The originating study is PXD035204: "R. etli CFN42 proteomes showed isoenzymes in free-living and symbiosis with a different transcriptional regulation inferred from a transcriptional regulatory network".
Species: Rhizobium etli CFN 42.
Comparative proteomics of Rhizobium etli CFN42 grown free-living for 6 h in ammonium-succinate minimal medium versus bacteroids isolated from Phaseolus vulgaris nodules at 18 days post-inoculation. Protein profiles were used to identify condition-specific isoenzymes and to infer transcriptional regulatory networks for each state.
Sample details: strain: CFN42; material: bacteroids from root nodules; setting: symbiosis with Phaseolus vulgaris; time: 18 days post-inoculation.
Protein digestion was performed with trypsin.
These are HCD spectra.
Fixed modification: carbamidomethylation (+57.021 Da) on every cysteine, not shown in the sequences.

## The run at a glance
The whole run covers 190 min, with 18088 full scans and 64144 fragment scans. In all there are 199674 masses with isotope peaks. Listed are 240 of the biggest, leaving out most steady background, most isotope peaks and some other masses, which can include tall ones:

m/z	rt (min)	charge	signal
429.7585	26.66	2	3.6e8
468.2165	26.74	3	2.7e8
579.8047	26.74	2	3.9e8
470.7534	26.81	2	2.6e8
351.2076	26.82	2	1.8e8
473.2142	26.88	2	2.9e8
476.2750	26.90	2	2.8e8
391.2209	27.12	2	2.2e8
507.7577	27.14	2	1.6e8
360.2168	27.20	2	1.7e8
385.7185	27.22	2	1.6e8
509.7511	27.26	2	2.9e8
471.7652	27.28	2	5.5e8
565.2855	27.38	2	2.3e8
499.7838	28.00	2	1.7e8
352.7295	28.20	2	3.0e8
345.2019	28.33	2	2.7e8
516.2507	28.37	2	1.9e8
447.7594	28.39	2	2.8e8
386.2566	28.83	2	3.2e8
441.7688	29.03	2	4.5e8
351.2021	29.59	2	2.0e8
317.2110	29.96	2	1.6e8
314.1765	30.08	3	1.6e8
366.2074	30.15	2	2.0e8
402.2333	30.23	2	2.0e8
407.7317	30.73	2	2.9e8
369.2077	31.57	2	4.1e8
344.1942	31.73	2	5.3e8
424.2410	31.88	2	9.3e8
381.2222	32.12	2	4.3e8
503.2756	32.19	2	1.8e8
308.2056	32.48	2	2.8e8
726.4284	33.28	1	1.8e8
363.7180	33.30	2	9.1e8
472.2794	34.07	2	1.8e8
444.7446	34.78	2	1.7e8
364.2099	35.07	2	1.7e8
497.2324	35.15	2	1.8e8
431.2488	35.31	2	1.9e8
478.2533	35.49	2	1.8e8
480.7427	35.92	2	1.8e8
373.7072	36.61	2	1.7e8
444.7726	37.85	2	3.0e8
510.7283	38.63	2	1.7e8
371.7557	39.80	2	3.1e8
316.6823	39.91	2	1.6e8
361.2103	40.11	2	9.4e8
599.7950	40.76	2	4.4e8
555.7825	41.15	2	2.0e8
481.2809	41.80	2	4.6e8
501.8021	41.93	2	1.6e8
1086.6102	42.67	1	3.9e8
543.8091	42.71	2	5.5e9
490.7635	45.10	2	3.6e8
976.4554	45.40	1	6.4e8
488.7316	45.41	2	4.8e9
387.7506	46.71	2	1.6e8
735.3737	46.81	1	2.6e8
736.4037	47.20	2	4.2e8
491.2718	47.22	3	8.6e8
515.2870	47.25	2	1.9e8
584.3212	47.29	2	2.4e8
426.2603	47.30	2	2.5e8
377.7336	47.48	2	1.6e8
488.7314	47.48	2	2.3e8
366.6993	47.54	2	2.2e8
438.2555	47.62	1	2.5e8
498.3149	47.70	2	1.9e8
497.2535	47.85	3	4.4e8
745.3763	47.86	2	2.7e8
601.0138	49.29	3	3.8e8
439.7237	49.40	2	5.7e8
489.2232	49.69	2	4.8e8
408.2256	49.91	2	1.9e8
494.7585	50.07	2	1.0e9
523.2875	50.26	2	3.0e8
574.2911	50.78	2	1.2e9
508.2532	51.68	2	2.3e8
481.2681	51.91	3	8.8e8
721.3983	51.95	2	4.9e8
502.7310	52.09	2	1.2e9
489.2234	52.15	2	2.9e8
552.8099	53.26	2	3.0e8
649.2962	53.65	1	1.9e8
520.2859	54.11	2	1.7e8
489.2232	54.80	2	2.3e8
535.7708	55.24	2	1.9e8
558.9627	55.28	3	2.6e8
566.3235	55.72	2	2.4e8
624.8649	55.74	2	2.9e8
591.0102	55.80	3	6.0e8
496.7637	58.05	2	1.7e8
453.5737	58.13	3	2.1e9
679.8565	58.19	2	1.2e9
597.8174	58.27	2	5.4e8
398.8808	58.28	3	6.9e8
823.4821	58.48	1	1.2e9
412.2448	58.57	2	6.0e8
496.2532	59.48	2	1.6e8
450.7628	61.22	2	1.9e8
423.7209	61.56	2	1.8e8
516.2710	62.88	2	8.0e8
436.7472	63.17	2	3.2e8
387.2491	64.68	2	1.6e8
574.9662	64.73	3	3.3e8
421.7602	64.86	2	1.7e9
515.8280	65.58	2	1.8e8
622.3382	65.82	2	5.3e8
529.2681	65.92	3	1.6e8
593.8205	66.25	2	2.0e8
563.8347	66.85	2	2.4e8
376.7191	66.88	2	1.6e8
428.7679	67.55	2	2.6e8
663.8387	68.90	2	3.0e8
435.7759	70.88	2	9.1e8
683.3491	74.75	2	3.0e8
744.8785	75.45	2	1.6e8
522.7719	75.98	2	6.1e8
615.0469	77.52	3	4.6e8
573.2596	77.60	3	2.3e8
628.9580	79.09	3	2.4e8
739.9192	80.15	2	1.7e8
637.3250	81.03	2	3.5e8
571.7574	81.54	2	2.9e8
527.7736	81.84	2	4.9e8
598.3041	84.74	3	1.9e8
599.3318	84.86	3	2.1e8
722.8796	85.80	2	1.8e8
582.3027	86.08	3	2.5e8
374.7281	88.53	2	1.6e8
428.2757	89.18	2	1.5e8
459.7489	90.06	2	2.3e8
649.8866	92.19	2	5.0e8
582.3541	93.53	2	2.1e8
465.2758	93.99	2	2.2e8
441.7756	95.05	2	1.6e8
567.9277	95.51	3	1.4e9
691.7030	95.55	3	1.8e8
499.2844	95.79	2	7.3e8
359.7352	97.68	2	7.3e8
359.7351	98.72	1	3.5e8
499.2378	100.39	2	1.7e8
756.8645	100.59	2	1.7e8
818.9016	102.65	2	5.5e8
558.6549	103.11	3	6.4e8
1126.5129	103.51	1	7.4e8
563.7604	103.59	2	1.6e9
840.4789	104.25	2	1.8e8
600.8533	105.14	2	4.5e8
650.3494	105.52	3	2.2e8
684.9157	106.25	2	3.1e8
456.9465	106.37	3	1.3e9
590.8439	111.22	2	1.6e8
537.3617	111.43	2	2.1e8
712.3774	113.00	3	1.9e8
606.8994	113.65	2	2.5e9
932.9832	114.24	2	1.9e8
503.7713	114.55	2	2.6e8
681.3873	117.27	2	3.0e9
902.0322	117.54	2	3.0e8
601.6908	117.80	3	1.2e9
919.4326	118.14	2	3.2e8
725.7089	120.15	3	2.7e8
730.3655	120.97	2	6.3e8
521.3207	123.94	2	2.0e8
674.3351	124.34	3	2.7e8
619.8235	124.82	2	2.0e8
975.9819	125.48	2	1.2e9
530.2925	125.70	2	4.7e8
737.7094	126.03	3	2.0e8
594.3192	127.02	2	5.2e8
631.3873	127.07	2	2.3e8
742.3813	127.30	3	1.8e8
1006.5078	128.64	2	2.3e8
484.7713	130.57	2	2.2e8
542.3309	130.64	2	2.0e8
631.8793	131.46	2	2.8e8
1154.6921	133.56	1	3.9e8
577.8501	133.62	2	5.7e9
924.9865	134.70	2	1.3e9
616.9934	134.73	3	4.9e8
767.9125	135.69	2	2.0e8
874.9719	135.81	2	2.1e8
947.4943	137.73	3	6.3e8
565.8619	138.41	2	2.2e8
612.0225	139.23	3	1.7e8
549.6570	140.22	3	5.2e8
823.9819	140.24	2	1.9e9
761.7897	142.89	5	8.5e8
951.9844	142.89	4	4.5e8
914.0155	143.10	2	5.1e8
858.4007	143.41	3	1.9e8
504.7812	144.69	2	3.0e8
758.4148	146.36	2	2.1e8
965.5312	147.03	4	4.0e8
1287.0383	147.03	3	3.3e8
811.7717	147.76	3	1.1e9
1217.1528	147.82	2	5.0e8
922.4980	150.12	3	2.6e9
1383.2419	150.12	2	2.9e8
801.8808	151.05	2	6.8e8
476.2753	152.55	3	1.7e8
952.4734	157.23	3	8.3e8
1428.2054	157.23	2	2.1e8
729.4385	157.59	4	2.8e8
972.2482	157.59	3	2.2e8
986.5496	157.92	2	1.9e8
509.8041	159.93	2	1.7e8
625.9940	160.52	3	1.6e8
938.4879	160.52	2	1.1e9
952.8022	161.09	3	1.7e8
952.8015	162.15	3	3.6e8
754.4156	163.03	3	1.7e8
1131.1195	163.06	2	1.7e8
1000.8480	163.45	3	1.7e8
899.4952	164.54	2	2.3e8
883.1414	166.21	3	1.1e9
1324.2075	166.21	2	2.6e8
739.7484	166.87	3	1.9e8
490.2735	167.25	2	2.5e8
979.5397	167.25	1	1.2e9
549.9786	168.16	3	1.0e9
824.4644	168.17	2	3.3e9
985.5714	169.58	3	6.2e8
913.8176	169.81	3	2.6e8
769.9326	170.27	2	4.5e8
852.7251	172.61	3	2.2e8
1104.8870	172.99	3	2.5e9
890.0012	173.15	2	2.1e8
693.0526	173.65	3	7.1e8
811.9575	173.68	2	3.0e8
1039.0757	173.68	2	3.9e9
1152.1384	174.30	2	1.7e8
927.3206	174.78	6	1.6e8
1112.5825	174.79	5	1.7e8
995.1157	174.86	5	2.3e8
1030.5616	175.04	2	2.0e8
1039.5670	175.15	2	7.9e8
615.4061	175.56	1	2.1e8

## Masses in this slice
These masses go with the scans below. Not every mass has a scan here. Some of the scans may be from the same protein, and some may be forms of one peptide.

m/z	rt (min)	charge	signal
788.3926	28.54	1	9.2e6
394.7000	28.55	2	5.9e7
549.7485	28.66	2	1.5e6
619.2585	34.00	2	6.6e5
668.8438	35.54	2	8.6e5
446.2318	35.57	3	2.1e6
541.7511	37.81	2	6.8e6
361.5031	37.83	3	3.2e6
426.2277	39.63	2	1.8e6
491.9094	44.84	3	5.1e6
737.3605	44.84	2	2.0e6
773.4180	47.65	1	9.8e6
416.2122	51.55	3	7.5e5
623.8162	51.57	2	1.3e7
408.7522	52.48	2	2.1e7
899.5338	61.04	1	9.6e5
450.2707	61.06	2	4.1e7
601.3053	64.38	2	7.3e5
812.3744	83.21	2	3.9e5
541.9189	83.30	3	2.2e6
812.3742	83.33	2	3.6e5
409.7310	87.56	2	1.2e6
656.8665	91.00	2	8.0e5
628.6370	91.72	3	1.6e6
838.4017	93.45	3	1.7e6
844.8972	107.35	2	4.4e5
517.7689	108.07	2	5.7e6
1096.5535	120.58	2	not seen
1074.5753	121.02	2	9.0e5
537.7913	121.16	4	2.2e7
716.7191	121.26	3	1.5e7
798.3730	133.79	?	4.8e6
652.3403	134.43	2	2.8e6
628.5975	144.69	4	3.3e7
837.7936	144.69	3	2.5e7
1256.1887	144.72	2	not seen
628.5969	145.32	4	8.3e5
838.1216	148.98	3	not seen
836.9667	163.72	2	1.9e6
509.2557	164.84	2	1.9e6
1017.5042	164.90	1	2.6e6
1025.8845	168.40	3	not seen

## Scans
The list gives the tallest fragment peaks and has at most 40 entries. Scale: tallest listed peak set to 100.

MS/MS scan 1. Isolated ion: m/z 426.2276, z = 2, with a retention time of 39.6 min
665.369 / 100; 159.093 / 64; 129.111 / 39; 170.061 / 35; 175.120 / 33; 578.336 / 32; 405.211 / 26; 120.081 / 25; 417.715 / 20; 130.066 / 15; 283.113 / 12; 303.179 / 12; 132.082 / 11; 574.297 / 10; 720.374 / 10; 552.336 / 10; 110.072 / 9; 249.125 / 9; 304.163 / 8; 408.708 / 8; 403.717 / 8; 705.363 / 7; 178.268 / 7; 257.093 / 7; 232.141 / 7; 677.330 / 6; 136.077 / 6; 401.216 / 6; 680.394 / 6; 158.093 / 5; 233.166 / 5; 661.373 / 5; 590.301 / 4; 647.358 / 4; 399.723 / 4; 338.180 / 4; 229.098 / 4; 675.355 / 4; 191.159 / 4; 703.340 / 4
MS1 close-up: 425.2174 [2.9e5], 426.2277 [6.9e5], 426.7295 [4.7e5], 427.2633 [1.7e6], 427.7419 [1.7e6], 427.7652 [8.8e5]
Labelled peaks: no assignments
Candidate: unassigned

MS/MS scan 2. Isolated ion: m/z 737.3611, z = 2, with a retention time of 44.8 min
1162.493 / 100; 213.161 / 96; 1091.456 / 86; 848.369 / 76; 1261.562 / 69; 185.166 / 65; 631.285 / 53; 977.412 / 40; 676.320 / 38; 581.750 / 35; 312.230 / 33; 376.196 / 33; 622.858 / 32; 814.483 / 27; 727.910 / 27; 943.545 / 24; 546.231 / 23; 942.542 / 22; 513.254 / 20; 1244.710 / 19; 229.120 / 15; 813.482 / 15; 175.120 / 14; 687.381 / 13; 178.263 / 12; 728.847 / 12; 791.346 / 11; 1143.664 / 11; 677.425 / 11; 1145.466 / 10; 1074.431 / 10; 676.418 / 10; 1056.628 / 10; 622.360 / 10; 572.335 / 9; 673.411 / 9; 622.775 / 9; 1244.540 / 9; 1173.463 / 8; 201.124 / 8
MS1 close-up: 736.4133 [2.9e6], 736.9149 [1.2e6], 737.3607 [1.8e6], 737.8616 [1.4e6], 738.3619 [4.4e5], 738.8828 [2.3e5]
Labelled peaks: 175.120: y1+, 376.196: y4+, 513.254: y5+, 676.320: y6+, 791.346: y7+, 848.369: y8+, 977.412: y9+, 1091.456: y10+, 546.231: y10++, 1162.493: y11+, 581.750: y11++, 1261.562: y12+, 631.285: y12++, 213.161: b2+, 312.230: b3+, 1074.431: y10-NH3+, 1145.466: y11-NH3+, 1244.540: y12-NH3+, 622.775: y12-NH3++, 185.166: a2+, 728.847: precursor-NH3++
Candidate: LVVANEGDYHGGSR, 99%
Source protein: Alkaline phosphatase protein (RHE_CH01592, Q2K9U2)

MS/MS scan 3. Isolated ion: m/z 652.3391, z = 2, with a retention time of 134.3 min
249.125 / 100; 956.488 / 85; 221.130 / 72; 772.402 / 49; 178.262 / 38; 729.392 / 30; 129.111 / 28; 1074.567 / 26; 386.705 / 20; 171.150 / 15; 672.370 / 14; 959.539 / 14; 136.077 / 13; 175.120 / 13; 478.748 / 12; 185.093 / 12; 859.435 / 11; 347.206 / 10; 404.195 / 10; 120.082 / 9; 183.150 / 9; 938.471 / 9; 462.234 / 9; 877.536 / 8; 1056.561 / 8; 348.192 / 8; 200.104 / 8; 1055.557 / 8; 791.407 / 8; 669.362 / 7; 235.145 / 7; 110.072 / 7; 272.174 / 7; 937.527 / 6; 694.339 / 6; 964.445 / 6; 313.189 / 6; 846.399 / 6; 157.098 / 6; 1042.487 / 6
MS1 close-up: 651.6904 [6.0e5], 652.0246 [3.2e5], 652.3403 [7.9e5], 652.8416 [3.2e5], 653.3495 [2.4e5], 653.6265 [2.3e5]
Labelled peaks: 404.195: y3+, 772.402: y7+, 386.705: y7++, 859.435: y8+, 956.488: y9+, 478.748: y9++, 1055.557: y10+, 249.125: b2+, 348.192: b3+, 938.471: y9-H2O+, 221.130: a2+, 157.098: int. PS-CO, 185.093: int. PS, 110.072: imm(H), 120.082: imm(F), 1056.561: y10+ iso1
Candidate: TFVPSPGTITHF, 85%
Source protein: Biotin carboxylase (accCch, Q2K926)

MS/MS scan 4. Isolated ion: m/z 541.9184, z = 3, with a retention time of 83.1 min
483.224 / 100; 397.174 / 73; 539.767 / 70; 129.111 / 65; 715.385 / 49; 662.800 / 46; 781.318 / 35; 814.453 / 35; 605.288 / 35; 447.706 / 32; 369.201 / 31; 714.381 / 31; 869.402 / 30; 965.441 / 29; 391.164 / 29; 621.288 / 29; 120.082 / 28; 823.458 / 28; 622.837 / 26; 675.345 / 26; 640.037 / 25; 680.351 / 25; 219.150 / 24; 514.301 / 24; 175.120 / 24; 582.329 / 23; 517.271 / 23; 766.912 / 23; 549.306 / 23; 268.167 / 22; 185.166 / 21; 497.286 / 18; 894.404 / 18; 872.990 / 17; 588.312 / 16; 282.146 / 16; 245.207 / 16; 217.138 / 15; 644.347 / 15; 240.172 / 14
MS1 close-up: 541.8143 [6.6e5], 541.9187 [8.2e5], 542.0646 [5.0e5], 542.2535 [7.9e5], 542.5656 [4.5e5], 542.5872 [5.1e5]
Labelled peaks: 175.120: y1+, 369.201: y3+, 621.288: y5+, 781.318: y6+, 391.164: y6++, 894.404: y7+, 447.706: y7++, 965.441: y8+, 483.224: y8++, 539.767: y9++, 605.288: y10++, 662.800: y11++, 282.146: b3-H2O+, 397.174: b4-H2O+
Candidate: EGLDMIALCHDHGR, 99%
Source protein: GP-PDE domain-containing protein (RHE_PB00132, Q2K255)

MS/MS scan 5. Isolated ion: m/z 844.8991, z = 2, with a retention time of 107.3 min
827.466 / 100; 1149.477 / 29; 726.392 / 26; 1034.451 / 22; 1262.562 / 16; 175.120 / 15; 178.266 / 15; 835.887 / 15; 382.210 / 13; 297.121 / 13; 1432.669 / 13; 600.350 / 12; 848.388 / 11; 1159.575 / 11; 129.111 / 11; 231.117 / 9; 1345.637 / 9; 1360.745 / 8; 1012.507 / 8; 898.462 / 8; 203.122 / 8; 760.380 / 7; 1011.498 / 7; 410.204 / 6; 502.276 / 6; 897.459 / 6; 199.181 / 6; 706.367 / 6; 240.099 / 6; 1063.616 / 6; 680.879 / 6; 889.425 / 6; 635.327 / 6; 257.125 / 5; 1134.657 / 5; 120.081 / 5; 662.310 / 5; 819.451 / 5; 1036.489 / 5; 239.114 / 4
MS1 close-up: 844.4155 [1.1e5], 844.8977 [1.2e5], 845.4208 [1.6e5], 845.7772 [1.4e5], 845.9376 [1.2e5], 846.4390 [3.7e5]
Labelled peaks: 175.120: y1+, 502.276: y6+, 662.310: y7+, 848.388: y8+, 1034.451: y10+, 1149.477: y11+, 1262.562: y12+, 1432.669: y14+, 257.125: b2+, 239.114: b2-H2O+, 240.099: b2-NH3+, 297.121: b3-NH3+, 410.204: b4-NH3+, 835.887: precursor-H2O++
Candidate: QQGLIDGEWCGAAAGR, 99%
Source protein: Succinate semialdehyde dehydrogenase protein (gabDf1, Q2JYV6)

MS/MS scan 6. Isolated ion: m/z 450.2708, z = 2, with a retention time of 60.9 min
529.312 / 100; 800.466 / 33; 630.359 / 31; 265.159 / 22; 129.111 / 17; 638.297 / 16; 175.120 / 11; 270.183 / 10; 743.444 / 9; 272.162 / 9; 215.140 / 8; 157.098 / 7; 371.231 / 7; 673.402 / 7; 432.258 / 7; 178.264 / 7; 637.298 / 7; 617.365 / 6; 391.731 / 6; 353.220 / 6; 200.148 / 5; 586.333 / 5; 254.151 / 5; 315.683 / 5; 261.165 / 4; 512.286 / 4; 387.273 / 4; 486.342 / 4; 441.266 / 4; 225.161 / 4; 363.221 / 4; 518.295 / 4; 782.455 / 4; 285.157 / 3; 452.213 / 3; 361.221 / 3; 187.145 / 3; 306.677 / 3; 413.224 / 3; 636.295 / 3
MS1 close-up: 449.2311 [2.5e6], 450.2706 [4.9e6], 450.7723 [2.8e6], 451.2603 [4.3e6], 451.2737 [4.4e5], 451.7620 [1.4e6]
Labelled peaks: 175.120: y1+, 361.221: y3+, 432.258: y4+, 529.312: y5+, 265.159: y5++, 630.359: y6+, 315.683: y6++, 743.444: y7+, 800.466: y8+, 157.098: b2+, 270.183: b3+, 371.231: b4+, 512.286: y5-NH3+, 306.677: y6-H2O++, 363.221: y7-H2O++, 782.455: y8-H2O+, 391.731: y8-H2O++, 353.220: b4-H2O+, 441.266: precursor-H2O++, 187.145: int. LT-CO, 215.140: int. LT, 254.151: int. GLT-H2O, 272.162: int. GLT
Candidate: VGLTPASVR, 99%
Source protein: Alanine dehydrogenase (aldA, Q2K9C1)

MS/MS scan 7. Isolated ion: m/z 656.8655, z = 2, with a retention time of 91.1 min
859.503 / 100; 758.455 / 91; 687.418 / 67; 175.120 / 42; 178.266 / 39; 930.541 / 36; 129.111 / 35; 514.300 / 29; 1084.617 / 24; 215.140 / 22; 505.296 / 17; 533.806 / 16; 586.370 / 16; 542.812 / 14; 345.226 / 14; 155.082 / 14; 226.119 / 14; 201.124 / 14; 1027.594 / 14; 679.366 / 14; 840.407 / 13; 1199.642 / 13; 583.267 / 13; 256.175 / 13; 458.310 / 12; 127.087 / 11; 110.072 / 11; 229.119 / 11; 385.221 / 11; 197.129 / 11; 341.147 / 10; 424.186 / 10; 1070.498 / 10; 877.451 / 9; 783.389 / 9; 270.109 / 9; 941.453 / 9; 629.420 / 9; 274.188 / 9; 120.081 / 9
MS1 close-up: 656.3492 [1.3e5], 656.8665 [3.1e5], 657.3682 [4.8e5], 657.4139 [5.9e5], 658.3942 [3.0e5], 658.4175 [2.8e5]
Labelled peaks: 175.120: y1+, 274.188: y2+, 345.226: y3+, 458.310: y4+, 586.370: y5+, 687.418: y6+, 758.455: y7+, 859.503: y8+, 930.541: y9+, 1027.594: y10+, 514.300: y10++, 1084.617: y11+, 542.812: y11++, 1199.642: y12+, 229.119: b2+, 505.296: y10-H2O++, 533.806: y11-H2O++, 201.124: a2+, 127.087: int. GP-CO, 155.082: int. GP, 226.119: int. GPA, 270.109: int. DGP, 341.147: int. DGPA
Candidate: LDGPATATQLAVR, 99%
Source protein: Transcriptional regulator protein, ArsR family (RHE_CH02678, Q2K6T7)

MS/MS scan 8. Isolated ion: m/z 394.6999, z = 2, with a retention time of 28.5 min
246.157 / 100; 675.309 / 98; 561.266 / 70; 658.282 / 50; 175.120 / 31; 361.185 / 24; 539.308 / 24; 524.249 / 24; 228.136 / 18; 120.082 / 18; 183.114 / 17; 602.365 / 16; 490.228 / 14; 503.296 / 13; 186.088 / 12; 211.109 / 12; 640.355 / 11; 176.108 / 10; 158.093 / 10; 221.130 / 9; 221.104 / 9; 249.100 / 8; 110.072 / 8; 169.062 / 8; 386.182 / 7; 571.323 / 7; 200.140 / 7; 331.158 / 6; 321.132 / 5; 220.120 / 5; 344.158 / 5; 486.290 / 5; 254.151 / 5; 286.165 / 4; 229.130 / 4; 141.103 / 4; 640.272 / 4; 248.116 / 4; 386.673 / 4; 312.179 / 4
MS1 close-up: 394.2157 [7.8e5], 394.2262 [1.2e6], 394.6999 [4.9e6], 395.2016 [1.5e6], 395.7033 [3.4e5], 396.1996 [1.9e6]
Labelled peaks: 175.120: y1+, 246.157: y2+, 361.185: y3+, 490.228: y4+, 561.266: y5+, 675.309: y6+, 228.136: b2+, 158.093: y1-NH3+, 229.130: y2-NH3+, 344.158: y3-NH3+, 658.282: y6-NH3+, 211.109: b2-NH3+, 200.140: a2+, 186.088: int. NA
Candidate: INAEDAR, 99%
Source protein: Biotin carboxylase (accCch, Q2K926)

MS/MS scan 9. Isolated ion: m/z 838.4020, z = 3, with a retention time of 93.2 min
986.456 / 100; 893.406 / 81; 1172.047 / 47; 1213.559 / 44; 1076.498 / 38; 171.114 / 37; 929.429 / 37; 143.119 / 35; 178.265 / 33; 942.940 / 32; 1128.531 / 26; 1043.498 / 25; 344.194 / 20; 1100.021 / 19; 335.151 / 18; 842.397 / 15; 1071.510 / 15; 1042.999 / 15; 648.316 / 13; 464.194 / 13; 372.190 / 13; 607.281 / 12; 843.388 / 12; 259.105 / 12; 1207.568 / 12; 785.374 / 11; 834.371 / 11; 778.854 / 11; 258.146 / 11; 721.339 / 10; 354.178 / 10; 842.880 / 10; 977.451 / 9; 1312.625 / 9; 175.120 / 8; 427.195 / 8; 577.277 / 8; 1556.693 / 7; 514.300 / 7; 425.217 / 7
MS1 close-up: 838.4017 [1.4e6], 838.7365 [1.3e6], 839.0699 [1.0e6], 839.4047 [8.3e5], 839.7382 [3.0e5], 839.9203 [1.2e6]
Labelled peaks: 175.120: y1+, 335.151: y2+, 464.194: y3+, 577.277: y4+, 648.316: y5+, 785.374: y6+, 842.397: y7+, 929.429: y8+, 1076.498: y9+, 1213.559: y10+, 607.281: y10++, 1312.625: y11+, 721.339: y12++, 1556.693: y13+, 778.854: y13++, 842.880: y14++, 893.406: y15++, 942.940: y16++, 986.456: y17++, 1042.999: y18++, 1071.510: y19++, 1100.021: y20++, 1128.531: y21++, 1172.047: y22++, 1207.568: y23++, 171.114: b2+, 258.146: b3+, 372.190: b5+, 834.371: y14-NH3++, 977.451: y17-H2O++, 354.178: b5-H2O+, 143.119: a2+, 344.194: a5+, 259.105: int. SGGG, 843.388: y14++ iso1, 1043.498: y18++ iso1
Candidate: VASGGGLSVTQDEVHFSGHAIECR, 99%
Source protein: Biotin carboxylase (accCch, Q2K926)

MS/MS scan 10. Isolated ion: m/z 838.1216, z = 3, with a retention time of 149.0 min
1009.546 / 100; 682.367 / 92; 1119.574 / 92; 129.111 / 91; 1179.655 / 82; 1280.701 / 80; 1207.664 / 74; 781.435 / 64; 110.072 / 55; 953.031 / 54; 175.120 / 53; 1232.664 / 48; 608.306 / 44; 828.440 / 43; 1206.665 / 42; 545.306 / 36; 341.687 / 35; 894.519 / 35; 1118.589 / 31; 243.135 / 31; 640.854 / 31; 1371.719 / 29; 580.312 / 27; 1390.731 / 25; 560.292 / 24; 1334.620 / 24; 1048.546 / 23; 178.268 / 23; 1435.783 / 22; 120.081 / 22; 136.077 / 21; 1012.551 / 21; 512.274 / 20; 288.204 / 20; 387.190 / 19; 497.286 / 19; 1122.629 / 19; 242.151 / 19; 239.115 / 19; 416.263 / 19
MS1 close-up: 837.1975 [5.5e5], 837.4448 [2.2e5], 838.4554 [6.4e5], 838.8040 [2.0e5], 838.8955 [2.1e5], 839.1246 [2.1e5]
Labelled peaks: 175.120: y1+, 288.204: y2+, 416.263: y3+, 545.306: y4+, 682.367: y5+, 341.687: y5++, 781.435: y6+, 894.519: y7+, 1009.546: y8+, 1122.629: y9+, 1179.655: y10+, 1280.701: y11+, 640.854: y11++, 953.031: y17++, 243.135: b2+, 608.306: b5+, 1048.546: b9+, 1119.574: b10+, 560.292: b10++, 1232.664: b11+, 1390.731: b13+, 1012.551: y18-H2O++, 580.312: a5+, 242.151: int. QI, 387.190: int. TGID, 512.274: int. PITEA, 110.072: imm(H)
Candidate: LQ[+0.9840]VEHPITEAITGIDLVHEQIR, 95%
Source protein: Biotin carboxylase (accCch, Q2K926)

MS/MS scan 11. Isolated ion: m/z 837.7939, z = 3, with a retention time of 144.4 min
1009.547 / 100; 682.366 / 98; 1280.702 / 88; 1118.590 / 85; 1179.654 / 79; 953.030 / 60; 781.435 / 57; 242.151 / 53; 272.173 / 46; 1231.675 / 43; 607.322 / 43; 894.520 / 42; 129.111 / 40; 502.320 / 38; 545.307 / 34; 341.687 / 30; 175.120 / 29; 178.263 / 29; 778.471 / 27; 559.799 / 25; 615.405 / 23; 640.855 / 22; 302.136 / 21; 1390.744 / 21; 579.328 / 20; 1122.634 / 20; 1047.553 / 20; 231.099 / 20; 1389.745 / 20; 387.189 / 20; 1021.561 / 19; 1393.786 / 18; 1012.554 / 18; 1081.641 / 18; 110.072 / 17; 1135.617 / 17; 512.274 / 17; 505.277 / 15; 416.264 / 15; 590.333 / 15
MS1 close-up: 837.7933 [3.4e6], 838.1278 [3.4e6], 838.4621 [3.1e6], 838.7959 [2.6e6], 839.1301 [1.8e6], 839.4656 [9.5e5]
Compared with scan 10, this peptide measures about 0.98 Da lighter. Recurring here: that scan's y6+, y7+, y8+, y9+, y10+, y11+, y11++ and y17++. Moved by the same mass, divided by the ion's charge: scan 10's b2+ to 242.151, b5+ to 607.322, b9+ to 1047.553, b10+ to 1118.590, b10++ to 559.799.
Labelled peaks: 175.120: y1+, 416.264: y3+, 545.307: y4+, 682.366: y5+, 341.687: y5++, 781.435: y6+, 894.520: y7+, 1009.547: y8+, 505.277: y8++, 1122.634: y9+, 1179.654: y10+, 590.333: y10++, 1280.702: y11+, 640.855: y11++, 1393.786: y12+, 953.030: y17++, 1021.561: y18++, 1135.617: y20++, 242.151: b2+, 607.322: b5+, 1047.553: b9+, 1118.590: b10+, 559.799: b10++, 1231.675: b11+, 1389.745: b13+, 1012.554: y18-H2O++, 579.328: a5+, 231.099: int. TE, 302.136: int. TEA, 387.189: int. TGID, 512.274: int. PITEA, 110.072: imm(H), 1390.744: b13+ iso1
Candidate: LQVEHPITEAITGIDLVHEQIR, 99%
Source protein: Biotin carboxylase (accCch, Q2K926)

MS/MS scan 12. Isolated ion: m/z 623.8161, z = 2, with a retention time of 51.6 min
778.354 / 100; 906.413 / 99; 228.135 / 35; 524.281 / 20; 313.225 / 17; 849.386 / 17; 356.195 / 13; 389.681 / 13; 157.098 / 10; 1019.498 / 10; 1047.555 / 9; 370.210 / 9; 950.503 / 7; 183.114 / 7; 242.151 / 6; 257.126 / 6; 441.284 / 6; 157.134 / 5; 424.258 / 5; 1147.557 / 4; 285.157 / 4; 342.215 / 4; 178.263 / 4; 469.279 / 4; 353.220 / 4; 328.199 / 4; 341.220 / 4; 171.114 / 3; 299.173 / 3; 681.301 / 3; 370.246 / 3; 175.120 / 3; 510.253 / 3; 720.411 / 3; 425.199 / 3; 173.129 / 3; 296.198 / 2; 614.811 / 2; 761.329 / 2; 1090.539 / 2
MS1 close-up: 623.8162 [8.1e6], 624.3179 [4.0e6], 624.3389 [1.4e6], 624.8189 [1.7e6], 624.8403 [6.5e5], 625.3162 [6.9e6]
Labelled peaks: 175.120: y1+, 681.301: y6+, 778.354: y7+, 389.681: y7++, 849.386: y8+, 425.199: y8++, 906.413: y9+, 1019.498: y10+, 510.253: y10++, 1090.539: y11+, 1147.557: y12+, 157.098: b2+, 228.135: b3+, 341.220: b4+, 469.279: b6+, 761.329: y7-NH3+, 313.225: a4+, 441.284: a6+, 614.811: precursor-H2O++, 171.114: int. IG, 242.151: int. GAI, 299.173: int. GAIG
Candidate: VGAIGAPSCATSR, 99%
Source protein: Trehalose 6-phosphate phosphatase (otsB, Q2K1S1)

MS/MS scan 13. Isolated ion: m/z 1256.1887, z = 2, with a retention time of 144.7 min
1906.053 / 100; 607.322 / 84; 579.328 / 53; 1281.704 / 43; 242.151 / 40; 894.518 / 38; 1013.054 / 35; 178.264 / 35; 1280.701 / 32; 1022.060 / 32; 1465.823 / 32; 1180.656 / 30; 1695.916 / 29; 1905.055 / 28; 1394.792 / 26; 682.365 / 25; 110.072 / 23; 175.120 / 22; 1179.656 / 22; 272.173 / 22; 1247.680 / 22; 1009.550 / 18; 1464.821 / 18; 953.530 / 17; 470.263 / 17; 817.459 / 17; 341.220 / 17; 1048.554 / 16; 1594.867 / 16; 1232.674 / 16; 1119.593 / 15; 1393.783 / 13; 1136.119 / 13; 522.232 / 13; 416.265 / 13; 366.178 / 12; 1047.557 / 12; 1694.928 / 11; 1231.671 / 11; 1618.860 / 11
The same neutral mass as scan 11, in a different charge state and at about the same time. Shared peaks include scan 11's y1+, y3+, y5+, y7+, y8+, y10+, y11+ and y12+.
Labelled peaks: 175.120: y1+, 416.265: y3+, 682.365: y5+, 894.518: y7+, 1009.550: y8+, 1179.656: y10+, 1280.701: y11+, 1393.783: y12+, 1464.821: y13+, 1694.928: y15+, 1905.055: y17+, 242.151: b2+, 341.220: b3+, 470.263: b4+, 607.322: b5+, 817.459: b7+, 1047.557: b9+, 1231.671: b11+, 1048.554: b19++, 1013.054: y18-NH3++, 579.328: a5+, 1247.680: precursor-NH3++, 366.178: int. VEH, 110.072: imm(H), 1180.656: y10+ iso1, 1232.674: b11+ iso1, 1281.704: y11+ iso1
Candidate: LQVEHPITEAITGIDLVHEQIR, 99%
Source protein: Biotin carboxylase (accCch, Q2K926)

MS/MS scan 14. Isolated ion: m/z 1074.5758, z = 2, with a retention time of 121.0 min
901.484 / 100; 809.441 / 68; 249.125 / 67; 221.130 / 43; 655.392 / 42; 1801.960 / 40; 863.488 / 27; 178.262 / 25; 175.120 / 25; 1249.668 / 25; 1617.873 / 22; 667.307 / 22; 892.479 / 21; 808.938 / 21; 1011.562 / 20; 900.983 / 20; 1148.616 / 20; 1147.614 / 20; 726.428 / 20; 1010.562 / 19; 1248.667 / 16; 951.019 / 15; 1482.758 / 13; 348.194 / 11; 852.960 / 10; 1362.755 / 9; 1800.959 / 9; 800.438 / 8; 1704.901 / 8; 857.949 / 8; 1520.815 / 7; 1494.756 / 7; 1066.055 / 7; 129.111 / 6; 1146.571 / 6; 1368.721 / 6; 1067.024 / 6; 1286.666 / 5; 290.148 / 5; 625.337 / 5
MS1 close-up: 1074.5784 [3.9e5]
Relative to scan 3, this peptide measures about 844.47 Da heavier. The peaks in common include that scan's b2+ and b3+. Shifted by that mass, divided by the ion's charge: scan 3's y3+ to 1248.667 (y12+ here), y7++ to 808.938 (y16++ here), y9+ to 1800.959 (y18+ here), y9++ to 900.983 (y18++ here).
Labelled peaks: 175.120: y1+, 655.392: y7+, 726.428: y8+, 863.488: y9+, 1010.562: y10+, 1147.614: y11+, 1248.667: y12+, 808.938: y16++, 1800.959: y18+, 900.983: y18++, 249.125: b2+, 348.194: b3+, 221.130: a2+, 1066.055: precursor-NH3++, 1011.562: y10+ iso1, 1148.616: y11+ iso1, 1249.668: y12+ iso1
Candidate: TFVPSPGTITHFHAPGGLGVR, 99%
Source protein: Biotin carboxylase (accCch, Q2K926)

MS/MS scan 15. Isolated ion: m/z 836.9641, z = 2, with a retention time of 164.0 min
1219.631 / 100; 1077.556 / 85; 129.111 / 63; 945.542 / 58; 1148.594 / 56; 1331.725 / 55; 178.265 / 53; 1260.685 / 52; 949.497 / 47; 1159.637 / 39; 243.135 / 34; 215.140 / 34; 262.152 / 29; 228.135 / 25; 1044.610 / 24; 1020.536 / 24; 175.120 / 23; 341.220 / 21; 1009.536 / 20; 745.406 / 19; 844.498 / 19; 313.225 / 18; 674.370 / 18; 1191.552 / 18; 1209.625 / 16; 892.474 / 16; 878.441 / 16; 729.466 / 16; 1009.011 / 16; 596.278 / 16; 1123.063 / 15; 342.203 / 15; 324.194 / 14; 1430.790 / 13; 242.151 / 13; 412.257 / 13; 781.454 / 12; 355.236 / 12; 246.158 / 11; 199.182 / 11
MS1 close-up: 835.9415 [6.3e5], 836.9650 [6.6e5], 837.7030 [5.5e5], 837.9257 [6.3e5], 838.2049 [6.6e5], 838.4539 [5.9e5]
Labelled peaks: 175.120: y1+, 246.158: y2+, 729.466: y7+, 844.498: y8+, 945.542: y9+, 1044.610: y10+, 1159.637: y11+, 1260.685: y12+, 1331.725: y13+, 1430.790: y14+, 243.135: b2+, 342.203: b3+, 324.194: b3-H2O+, 215.140: a2+
Candidate: EIVATDVTDSVLAIAR, 99%
Source protein: L-idonate 5-dehydrogenase protein (idnD, Q2K1I7)

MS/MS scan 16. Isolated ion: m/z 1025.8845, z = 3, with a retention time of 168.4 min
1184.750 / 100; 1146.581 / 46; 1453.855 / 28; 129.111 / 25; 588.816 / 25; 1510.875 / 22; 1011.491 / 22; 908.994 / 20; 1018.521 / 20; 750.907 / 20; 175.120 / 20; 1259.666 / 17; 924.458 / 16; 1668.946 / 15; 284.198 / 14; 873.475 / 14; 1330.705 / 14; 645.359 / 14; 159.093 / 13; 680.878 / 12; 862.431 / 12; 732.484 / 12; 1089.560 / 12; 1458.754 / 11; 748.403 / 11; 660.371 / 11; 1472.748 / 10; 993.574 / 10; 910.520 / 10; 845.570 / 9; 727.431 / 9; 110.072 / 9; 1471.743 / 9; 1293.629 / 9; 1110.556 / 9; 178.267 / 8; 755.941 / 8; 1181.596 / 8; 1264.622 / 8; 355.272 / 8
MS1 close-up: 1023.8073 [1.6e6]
Labelled peaks: 175.120: y1+, 660.371: y6+, 862.431: y8+, 1018.521: y10+, 1089.560: y11+, 1146.581: y12+, 1259.666: y13+, 1330.705: y14+, 1458.754: y15+, 910.520: b8+, 588.816: b10++, 645.359: b11++, 680.878: b12++, 873.475: b16++, 908.994: b17++, 750.907: b14-H2O++, 284.198: int. ILG, 110.072: imm(H)
Candidate: LREPMILGHEIAGTVQALGAGVSDLTVGDR, 90%
Source protein: L-idonate 5-dehydrogenase protein (idnD, Q2K1I7)

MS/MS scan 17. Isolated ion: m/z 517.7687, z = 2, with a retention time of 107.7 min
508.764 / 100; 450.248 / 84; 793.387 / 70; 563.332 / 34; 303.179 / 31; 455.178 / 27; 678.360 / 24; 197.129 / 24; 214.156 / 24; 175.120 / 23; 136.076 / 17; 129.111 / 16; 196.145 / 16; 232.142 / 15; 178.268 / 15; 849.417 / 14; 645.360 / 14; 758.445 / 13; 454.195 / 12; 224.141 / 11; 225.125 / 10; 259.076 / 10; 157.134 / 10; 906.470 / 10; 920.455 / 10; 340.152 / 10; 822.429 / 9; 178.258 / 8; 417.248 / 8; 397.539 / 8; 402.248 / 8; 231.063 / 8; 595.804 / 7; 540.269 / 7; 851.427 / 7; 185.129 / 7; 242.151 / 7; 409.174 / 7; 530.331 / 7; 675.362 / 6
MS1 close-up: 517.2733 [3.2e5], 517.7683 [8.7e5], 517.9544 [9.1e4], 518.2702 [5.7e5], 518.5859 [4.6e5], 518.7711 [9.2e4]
Labelled peaks: 175.120: y1+, 232.142: y2+, 303.179: y3+, 450.248: y4+, 563.332: y5+, 678.360: y6+, 793.387: y7+, 906.470: y8+, 242.151: b2+, 224.141: b2-H2O+, 225.125: b2-NH3+, 340.152: b3-NH3+, 454.195: b4-H2O+, 455.178: b4-NH3+, 214.156: a2+, 508.764: precursor-H2O++, 231.063: int. DD
Candidate: QLDDIFAGR, 99%
Source protein: Alanine dehydrogenase (aldA, Q2K9C1)

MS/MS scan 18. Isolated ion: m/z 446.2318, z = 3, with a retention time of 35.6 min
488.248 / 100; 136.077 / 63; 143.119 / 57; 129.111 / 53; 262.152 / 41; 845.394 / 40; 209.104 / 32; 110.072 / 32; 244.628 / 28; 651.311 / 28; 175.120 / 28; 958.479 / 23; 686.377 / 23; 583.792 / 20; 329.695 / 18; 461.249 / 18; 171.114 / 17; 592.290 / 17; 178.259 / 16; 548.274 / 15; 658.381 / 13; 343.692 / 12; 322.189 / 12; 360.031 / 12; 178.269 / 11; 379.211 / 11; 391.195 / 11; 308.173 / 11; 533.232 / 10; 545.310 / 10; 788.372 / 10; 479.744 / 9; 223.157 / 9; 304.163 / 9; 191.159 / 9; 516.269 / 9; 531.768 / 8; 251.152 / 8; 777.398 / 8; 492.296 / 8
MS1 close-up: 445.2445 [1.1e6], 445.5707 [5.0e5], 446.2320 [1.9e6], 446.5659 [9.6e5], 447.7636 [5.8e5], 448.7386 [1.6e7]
Labelled peaks: 175.120: y1+, 262.152: y2+, 391.195: y3+, 488.248: y4+, 244.628: y4++, 651.311: y5+, 788.372: y6+, 845.394: y7+, 958.479: y8+, 479.744: y8++, 548.274: y9++, 583.792: y10++, 171.114: b2+, 379.211: b4+, 492.296: b5+, 686.377: b7+, 343.692: b7++, 143.119: a2+, 658.381: a7+, 209.104: int. AH, 223.157: int. HI-CO, 251.152: int. HI, 308.173: int. VAH, 322.189: int. AHI, 110.072: imm(H), 136.077: imm(Y)
Candidate: AVAHIGHYPESR, 99%
Source protein: Alkaline phosphatase protein (RHE_CH01592, Q2K9U2)

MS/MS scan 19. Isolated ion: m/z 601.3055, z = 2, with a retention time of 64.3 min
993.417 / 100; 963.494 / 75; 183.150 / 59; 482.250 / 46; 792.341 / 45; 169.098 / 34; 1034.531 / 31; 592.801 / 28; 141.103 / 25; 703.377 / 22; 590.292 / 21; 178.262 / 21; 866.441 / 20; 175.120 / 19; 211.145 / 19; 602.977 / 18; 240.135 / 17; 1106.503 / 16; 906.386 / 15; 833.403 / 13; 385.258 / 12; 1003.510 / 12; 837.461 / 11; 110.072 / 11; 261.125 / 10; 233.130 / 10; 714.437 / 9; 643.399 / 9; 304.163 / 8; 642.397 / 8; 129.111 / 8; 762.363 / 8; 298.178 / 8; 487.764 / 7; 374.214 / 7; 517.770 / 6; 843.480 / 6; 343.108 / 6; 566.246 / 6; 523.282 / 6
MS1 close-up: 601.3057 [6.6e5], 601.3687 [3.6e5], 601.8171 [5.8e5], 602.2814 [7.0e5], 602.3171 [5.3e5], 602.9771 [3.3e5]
Labelled peaks: 175.120: y1+, 385.258: y3+, 642.397: y6+, 343.108: b3-NH3+, 592.801: precursor-NH3++
Candidate: QACEASGIPLR, 90%
Source protein: S-formylglutathione hydrolase (RHE_PF00401, Q2JYP5)
Probable co-eluting peptide: APAPYLSEAQR, 2+, precursor 601.82. Ions: 169.098: b2+, 240.135: b3+, 374.214: y3+, 590.292: y5+, 703.377: y6+, 866.441: y7+, 963.494: y8+, 1034.531: y9+

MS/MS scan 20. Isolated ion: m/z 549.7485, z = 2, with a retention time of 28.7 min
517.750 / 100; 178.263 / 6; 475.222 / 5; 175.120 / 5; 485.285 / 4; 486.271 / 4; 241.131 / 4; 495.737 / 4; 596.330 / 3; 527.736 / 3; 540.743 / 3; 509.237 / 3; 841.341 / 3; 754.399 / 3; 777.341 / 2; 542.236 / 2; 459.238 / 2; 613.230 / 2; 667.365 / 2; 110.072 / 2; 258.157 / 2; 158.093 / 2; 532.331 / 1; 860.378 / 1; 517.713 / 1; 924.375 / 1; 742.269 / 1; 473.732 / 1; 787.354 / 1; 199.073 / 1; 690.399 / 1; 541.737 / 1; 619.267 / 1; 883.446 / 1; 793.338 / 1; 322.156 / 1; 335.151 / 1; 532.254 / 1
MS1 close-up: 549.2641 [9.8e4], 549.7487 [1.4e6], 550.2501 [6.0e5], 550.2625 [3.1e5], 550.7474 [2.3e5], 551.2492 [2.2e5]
Labelled peaks: 175.120: y1+, 322.156: y2+, 613.230: y4+, 742.269: y5+, 841.341: y6+, 258.157: b2+, 486.271: b4+, 777.341: b6+, 924.375: b7+, 158.093: y1-NH3+, 241.131: b2-NH3+, 860.378: b7-CH4SO+, 517.750: precursor-CH4SO++, 540.743: precursor-H2O++
Candidate: TRVECMM[+15.9949]R, 90% or TRVECM[+15.9949]MR, 10%
These differ only in where the modification sits.
Source protein: Biotin carboxylase (accCch, Q2K926)

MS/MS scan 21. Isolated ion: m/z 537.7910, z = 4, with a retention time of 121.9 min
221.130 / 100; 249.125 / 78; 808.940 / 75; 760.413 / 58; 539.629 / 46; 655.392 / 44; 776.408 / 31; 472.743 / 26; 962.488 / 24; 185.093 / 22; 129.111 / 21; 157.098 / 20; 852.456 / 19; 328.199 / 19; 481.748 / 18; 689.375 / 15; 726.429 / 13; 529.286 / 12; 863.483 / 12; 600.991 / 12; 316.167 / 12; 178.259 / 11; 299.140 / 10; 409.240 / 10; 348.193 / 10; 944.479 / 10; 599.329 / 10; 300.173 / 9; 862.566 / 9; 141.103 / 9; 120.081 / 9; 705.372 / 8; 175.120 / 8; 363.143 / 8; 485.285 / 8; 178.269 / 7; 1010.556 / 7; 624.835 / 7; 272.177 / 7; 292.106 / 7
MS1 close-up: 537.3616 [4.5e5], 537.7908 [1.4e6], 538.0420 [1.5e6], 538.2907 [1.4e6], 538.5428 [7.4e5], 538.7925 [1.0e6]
Same neutral mass as scan 14, in a different charge state. The peaks in common include that scan's b2+, b3+, y1+, y7+, y8+, y9+, y10+ and y16++.
Labelled peaks: 175.120: y1+, 655.392: y7+, 328.199: y7++, 726.429: y8+, 863.483: y9+, 1010.556: y10+, 624.835: y12++, 760.413: y15++, 808.940: y16++, 539.629: y16+++, 852.456: y17++, 600.991: y18+++, 249.125: b2+, 348.193: b3+, 221.130: a2+, 157.098: int. GV, 185.093: int. PS, 120.081: imm(F)
Candidate: TFVPSPGTITHFHAPGGLGVR, 99%
Source protein: Biotin carboxylase (accCch, Q2K926)

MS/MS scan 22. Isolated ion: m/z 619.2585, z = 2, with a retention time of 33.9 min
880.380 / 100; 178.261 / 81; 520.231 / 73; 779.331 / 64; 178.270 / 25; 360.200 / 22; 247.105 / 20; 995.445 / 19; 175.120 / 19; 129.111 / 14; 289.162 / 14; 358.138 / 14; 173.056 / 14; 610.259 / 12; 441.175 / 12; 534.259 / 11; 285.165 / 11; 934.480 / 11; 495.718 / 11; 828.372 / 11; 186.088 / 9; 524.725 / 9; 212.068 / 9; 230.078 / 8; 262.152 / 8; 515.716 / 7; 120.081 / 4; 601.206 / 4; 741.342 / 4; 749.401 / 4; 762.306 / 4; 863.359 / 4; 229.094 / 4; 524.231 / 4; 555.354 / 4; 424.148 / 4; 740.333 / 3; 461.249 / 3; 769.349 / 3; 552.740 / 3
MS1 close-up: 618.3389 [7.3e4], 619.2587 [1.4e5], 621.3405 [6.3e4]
Labelled peaks: 175.120: y1+, 289.162: y2+, 360.200: y3+, 520.231: y4+, 779.331: y6+, 880.380: y7+, 173.056: b2+, 230.078: b3+, 358.138: b4+, 762.306: y6-NH3+, 863.359: y7-NH3+, 495.718: y8-H2O++, 524.231: y9-H2O++, 524.725: y9-NH3++, 552.740: y10-H2O++, 212.068: b3-H2O+, 441.175: b5-H2O+, 601.206: b6-H2O+, 610.259: precursor-H2O++, 186.088: int. GQ
Candidate: N[+0.9840]GGQTCVCANR, 99%
Source protein: Succinate semialdehyde dehydrogenase protein (gabDf1, Q2JYV6)

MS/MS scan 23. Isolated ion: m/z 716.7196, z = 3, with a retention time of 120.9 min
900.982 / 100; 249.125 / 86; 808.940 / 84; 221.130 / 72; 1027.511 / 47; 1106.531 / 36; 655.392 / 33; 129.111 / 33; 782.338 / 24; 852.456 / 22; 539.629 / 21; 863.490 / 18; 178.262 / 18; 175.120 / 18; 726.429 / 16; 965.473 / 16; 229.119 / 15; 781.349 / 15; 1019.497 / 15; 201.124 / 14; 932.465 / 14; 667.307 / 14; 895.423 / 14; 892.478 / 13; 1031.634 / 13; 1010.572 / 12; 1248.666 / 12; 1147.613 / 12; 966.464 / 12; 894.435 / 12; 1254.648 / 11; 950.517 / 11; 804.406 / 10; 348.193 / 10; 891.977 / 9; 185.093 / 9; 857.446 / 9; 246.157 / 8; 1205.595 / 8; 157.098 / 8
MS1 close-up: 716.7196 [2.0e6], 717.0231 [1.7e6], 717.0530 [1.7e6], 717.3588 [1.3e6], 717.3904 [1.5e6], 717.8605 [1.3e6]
Same neutral mass as scan 14, at another charge and at about the same time. The peaks in common include that scan's y1+, y7+, y8+, y9+, y11+, y12+, y16++ and y18++.
Labelled peaks: 175.120: y1+, 655.392: y7+, 726.429: y8+, 863.490: y9+, 1147.613: y11+, 1248.666: y12+, 808.940: y16++, 852.456: y17++, 900.982: y18++, 950.517: y19++, 249.125: b2+, 348.193: b3+, 891.977: y18-H2O++, 892.478: y18-NH3++, 221.130: a2+, 157.098: int. GV, 185.093: int. PS
Candidate: TFVPSPGTITHFHAPGGLGVR, 99%
Source protein: Biotin carboxylase (accCch, Q2K926)
Probable co-eluting peptide: DIVSSGAMQIADAR, 2+, precursor 717.36. Ions: 229.119: b2+, 246.157: y2+, 804.406: y7+, 932.465: y9+, 1019.497: y10+, 1106.531: y11+, 1205.595: y12+

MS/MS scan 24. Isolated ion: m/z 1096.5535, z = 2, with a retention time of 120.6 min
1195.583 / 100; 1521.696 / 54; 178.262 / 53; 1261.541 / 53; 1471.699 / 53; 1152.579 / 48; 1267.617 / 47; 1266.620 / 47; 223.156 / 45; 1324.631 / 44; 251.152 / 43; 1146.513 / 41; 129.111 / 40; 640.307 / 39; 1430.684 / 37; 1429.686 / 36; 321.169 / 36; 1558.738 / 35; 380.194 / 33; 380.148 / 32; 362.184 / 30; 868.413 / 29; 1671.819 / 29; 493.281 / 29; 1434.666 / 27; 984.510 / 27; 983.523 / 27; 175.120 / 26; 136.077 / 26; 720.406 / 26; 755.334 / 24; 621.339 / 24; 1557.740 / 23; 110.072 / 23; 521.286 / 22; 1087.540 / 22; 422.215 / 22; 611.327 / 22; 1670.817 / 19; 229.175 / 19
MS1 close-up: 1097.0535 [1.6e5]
Labelled peaks: 175.120: y1+, 611.327: y5+, 1152.579: y11+, 1267.617: y12+, 1324.631: y13+, 1471.699: y14+, 251.152: b2+, 380.194: b3+, 493.281: b4+, 621.339: b5+, 720.406: b6+, 362.184: b3-H2O+, 223.156: a2+, 1087.540: precursor-NH3++, 110.072: imm(H)
Candidate: HIEIQVFGDGEGNAIHLGER with an M+1 precursor, 99%
Source protein: Biotin carboxylase (accCch, Q2K926)

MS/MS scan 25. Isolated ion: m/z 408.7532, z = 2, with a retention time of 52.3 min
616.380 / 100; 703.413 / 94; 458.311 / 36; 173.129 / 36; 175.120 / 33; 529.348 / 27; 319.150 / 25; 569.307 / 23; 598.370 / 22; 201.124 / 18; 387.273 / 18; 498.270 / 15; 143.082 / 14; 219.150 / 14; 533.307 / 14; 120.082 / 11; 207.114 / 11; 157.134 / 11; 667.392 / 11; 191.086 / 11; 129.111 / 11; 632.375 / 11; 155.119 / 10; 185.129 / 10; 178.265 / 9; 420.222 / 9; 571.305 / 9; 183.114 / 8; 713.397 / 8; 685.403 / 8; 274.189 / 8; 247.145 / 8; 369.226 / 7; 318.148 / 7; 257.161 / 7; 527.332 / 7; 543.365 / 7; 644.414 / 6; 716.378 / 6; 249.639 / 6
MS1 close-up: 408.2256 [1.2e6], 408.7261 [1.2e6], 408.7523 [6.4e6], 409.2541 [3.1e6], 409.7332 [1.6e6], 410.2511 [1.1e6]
Labelled peaks: 175.120: y1+, 274.189: y2+, 387.273: y3+, 458.311: y4+, 529.348: y5+, 616.380: y6+, 703.413: y7+, 201.124: b2+, 257.161: y2-NH3+, 598.370: y6-H2O+, 685.403: y7-H2O+, 183.114: b2-H2O+, 173.129: a2+, 143.082: int. AA, 157.134: int. AL-CO, 185.129: int. AL
Candidate: LSSAALVR, 99%
Source protein: Trehalose 6-phosphate phosphatase (otsB, Q2K1S1)

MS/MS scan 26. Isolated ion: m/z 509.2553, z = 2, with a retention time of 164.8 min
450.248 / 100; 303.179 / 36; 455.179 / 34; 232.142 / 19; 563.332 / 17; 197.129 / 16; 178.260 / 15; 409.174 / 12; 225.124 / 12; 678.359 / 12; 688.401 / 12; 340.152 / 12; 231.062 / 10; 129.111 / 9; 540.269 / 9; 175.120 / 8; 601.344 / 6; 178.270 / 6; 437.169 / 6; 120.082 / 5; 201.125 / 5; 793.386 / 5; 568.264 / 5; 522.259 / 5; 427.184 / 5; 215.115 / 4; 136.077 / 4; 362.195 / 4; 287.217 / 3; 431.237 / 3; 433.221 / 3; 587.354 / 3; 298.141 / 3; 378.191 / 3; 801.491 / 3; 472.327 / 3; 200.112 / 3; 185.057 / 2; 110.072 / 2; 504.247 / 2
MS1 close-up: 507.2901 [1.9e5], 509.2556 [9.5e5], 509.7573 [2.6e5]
Compared with scan 17, the neutral mass is about 17.03 Da lighter. Shared peaks include that scan's y1+, y2+, y3+, y4+, y5+, y6+ and y7+. Moved by the same mass: that scan's b2+ to 225.124.
Labelled peaks: 175.120: y1+, 232.142: y2+, 303.179: y3+, 450.248: y4+, 563.332: y5+, 678.359: y6+, 793.386: y7+, 225.124: b2+, 340.152: b3+, 455.179: b4+, 568.264: b5+, 215.115: y2-NH3+, 433.221: y4-NH3+, 437.169: b4-H2O+, 197.129: a2+, 427.184: a4+, 540.269: a5+, 231.062: int. DD, 120.082: imm(F)
Candidate: [-17.0265]-QLDDIFAGR, 99%
Source protein: Alanine dehydrogenase (aldA, Q2K9C1)

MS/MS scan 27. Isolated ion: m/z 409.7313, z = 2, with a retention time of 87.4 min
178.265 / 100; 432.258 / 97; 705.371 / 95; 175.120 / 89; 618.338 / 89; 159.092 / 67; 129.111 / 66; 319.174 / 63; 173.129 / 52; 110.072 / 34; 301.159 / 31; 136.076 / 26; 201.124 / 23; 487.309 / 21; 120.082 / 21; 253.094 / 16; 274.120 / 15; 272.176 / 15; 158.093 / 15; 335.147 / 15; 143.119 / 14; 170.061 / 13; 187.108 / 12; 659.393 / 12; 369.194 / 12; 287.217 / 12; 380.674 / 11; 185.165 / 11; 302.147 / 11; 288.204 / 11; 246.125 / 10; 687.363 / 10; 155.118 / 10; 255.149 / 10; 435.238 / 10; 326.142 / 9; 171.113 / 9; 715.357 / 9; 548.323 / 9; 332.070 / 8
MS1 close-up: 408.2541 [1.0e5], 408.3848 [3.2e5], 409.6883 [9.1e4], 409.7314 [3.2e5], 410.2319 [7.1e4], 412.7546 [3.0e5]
Labelled peaks: 175.120: y1+, 319.174: y3+, 432.258: y4+, 618.338: y5+, 705.371: y6+, 201.124: b2+, 158.093: y1-NH3+, 301.159: y3-H2O+, 302.147: y3-NH3+, 687.363: y6-H2O+, 369.194: b3-H2O+, 173.129: a2+, 246.125: int. SW-CO, 274.120: int. SW, 159.092: imm(W)
Candidate: LSWLSGR, 99%
Source protein: Probable glutathione S-transferase protein (RHE_CH01196, Q2KAY5)

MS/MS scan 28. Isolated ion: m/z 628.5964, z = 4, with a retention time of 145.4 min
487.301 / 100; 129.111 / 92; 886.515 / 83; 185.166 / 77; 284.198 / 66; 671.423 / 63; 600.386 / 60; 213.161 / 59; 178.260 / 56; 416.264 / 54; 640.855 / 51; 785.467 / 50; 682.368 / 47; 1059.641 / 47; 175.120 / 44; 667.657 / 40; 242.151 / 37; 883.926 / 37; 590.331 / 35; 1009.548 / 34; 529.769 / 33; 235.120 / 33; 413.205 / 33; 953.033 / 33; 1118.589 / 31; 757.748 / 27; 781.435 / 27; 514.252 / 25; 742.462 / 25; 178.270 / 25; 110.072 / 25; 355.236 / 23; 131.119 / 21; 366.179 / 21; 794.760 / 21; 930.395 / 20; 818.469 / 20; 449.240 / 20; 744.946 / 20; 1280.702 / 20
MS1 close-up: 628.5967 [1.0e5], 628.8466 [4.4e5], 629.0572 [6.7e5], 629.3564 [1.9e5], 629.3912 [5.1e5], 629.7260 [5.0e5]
Same neutral mass as scan 11, in a different charge state. Recurring here: scan 11's y3+, y5+, y6+, y8+, y10++, y11+, y11++ and y17++.
Labelled peaks: 175.120: y1+, 416.264: y3+, 682.368: y5+, 781.435: y6+, 1009.548: y8+, 590.331: y10++, 1280.702: y11+, 640.855: y11++, 953.033: y17++, 242.151: b2+, 1118.589: b10+, 366.179: int. VEH, 110.072: imm(H)
Candidate: LQVEHPITEAITGIDLVHEQIR, 90%
Source protein: Biotin carboxylase (accCch, Q2K926)

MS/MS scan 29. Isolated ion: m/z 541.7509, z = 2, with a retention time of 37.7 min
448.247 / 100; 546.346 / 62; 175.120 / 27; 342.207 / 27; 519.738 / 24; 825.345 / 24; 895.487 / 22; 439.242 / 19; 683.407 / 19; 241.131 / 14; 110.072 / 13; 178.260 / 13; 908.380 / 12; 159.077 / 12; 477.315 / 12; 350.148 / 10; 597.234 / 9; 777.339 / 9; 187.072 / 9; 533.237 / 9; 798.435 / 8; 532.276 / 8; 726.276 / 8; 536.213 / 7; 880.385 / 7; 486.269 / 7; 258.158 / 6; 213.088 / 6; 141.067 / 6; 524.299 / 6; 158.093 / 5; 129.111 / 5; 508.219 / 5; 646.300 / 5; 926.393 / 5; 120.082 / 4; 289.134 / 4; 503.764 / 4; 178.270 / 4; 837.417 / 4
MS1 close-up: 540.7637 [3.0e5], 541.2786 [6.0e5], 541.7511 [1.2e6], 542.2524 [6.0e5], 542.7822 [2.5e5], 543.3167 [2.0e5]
Compared with scan 20, this peptide measures about 16.00 Da lighter. Recurring here: scan 20's b2+, b4+, b6+ and y1+. Moved by the same mass: that scan's b7+ to 908.380, y4+ to 597.234, y5+ to 726.276, y6+ to 825.345.
Labelled peaks: 175.120: y1+, 597.234: y4+, 726.276: y5+, 825.345: y6+, 258.158: b2+, 486.269: b4+, 646.300: b5+, 777.339: b6+, 908.380: b7+, 158.093: y1-NH3+, 289.134: y2-NH3+, 241.131: b2-NH3+, 880.385: a7+, 533.237: precursor-NH3++
Candidate: TRVECMMR, 99%
Source protein: Biotin carboxylase (accCch, Q2K926)

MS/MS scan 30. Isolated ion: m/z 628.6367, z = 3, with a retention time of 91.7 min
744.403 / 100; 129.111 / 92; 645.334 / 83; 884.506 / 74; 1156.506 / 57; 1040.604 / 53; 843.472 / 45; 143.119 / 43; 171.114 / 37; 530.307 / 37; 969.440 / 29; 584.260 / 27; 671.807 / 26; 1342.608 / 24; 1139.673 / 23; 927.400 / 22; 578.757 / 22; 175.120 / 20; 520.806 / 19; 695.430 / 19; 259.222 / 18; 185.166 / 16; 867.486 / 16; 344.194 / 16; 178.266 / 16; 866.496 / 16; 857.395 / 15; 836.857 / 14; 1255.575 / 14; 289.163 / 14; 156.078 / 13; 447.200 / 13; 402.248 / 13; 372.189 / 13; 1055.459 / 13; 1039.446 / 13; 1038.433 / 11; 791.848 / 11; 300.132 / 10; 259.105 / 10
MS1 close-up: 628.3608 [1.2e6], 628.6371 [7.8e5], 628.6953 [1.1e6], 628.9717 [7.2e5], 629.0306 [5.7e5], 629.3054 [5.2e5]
Compared with scan 9, the neutral mass is about 629.30 Da lighter. Shared peaks include scan 9's b2+ and b5+. Shifted by that mass: scan 9's y6+ to 156.078 (y1+ here), y8+ to 300.132 (y3+ here), y9+ to 447.200 (y4+ here), y10+ to 584.260 (y5+ here), y13+ to 927.400 (y8+ here).
Labelled peaks: 156.078: y1+, 300.132: y3+, 447.200: y4+, 584.260: y5+, 927.400: y8+, 1055.459: y9+, 1156.506: y10+, 578.757: y10++, 1255.575: y11+, 1342.608: y12+, 671.807: y12++, 857.395: y17++, 171.114: b2+, 372.189: b5+, 1038.433: y9-NH3+, 143.119: a2+, 344.194: a5+, 259.105: int. SGGG
Candidate: VASGGGLSVTQDEVHFSGH, 99%
Source protein: Biotin carboxylase (accCch, Q2K926)

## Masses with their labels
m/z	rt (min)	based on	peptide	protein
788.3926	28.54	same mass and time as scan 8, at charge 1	INAEDAR	accCch
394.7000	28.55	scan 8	INAEDAR	accCch
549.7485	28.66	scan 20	TRVECMM[+15.9949]R (site uncertain)	accCch
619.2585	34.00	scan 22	N[+0.9840]GGQTCVCANR	gabDf1
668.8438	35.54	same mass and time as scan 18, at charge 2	AVAHIGHYPESR	Alkaline phosphatase protein (Q2K9U2)
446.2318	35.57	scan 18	AVAHIGHYPESR	Alkaline phosphatase protein (Q2K9U2)
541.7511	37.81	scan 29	TRVECMMR	accCch
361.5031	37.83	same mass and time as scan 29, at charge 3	TRVECMMR	accCch
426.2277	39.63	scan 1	unknown	-
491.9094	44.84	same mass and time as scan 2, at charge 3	LVVANEGDYHGGSR	Alkaline phosphatase protein (Q2K9U2)
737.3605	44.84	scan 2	LVVANEGDYHGGSR	Alkaline phosphatase protein (Q2K9U2)
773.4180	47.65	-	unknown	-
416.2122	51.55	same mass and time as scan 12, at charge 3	VGAIGAPSCATSR	otsB
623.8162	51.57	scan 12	VGAIGAPSCATSR	otsB
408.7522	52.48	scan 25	LSSAALVR	otsB
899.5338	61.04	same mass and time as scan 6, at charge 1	VGLTPASVR	aldA
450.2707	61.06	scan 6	VGLTPASVR	aldA
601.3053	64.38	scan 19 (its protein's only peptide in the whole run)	QACEASGIPLR	S-formylglutathione hydrolase (Q2JYP5) (rests on one peptide)
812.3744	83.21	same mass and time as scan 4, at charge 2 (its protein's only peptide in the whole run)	EGLDMIALCHDHGR	GP-PDE domain-containing protein (Q2K255) (rests on one peptide)
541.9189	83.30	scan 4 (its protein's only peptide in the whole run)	EGLDMIALCHDHGR	GP-PDE domain-containing protein (Q2K255) (rests on one peptide)
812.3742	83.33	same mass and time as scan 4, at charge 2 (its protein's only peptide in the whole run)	EGLDMIALCHDHGR	GP-PDE domain-containing protein (Q2K255) (rests on one peptide)
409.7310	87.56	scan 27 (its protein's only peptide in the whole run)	LSWLSGR	Probable glutathione S-transferase protein (Q2KAY5) (rests on one peptide)
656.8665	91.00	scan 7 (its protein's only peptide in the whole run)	LDGPATATQLAVR	Transcriptional regulator protein, ArsR family (Q2K6T7) (rests on one peptide)
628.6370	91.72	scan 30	VASGGGLSVTQDEVHFSGH	accCch
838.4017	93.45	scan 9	VASGGGLSVTQDEVHFSGHAIECR	accCch
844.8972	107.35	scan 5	QQGLIDGEWCGAAAGR	gabDf1
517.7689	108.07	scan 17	QLDDIFAGR	aldA
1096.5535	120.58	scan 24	HIEIQVFGDGEGNAIHLGER with an M+1 precursor	accCch
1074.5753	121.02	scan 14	TFVPSPGTITHFHAPGGLGVR	accCch
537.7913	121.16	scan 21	TFVPSPGTITHFHAPGGLGVR	accCch
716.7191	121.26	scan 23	TFVPSPGTITHFHAPGGLGVR	accCch
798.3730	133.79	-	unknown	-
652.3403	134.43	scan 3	TFVPSPGTITHF	accCch
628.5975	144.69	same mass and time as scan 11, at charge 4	LQVEHPITEAITGIDLVHEQIR	accCch
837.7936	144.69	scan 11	LQVEHPITEAITGIDLVHEQIR	accCch
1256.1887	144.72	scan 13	LQVEHPITEAITGIDLVHEQIR	accCch
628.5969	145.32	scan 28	LQVEHPITEAITGIDLVHEQIR	accCch
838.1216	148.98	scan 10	LQ[+0.9840]VEHPITEAITGIDLVHEQIR	accCch
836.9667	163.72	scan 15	EIVATDVTDSVLAIAR	idnD
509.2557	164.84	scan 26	[-17.0265]-QLDDIFAGR	aldA
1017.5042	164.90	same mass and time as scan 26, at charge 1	[-17.0265]-QLDDIFAGR	aldA
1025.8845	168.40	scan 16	LREPMILGHEIAGTVQALGAGVSDLTVGDR	idnD

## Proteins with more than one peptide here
- Scans 2 and 18: 2 peptides of Alkaline phosphatase protein (RHE_CH01592, Q2K9U2). These scans cover residues 291-304 and 326-337 of its 732 residues.
- Scans 3, 8, 9, 10, 11, 13, 14, 20, 21, 23, 24, 28, 29 and 30: 8 peptides of Biotin carboxylase (accCch, Q2K926). These scans cover residues 208-227, 292-365 and 393-400 of its 449 residues.
- Scans 5 and 22: 2 peptides of Succinate semialdehyde dehydrogenase protein (gabDf1, Q2JYV6). These scans cover residues 12-27 and 285-295 of its 485 residues.
- Scans 6, 17 and 26: 2 peptides of Alanine dehydrogenase (aldA, Q2K9C1). These scans cover residues 16-24 and 206-214 of its 372 residues.
- Scans 12 and 25: 2 peptides of Trehalose 6-phosphate phosphatase (otsB, Q2K1S1). These scans cover residues 212-232 of its 240 residues.
- Scans 15 and 16: 2 peptides of L-idonate 5-dehydrogenase protein (idnD, Q2K1I7). These scans cover residues 54-83 and 195-210 of its 343 residues.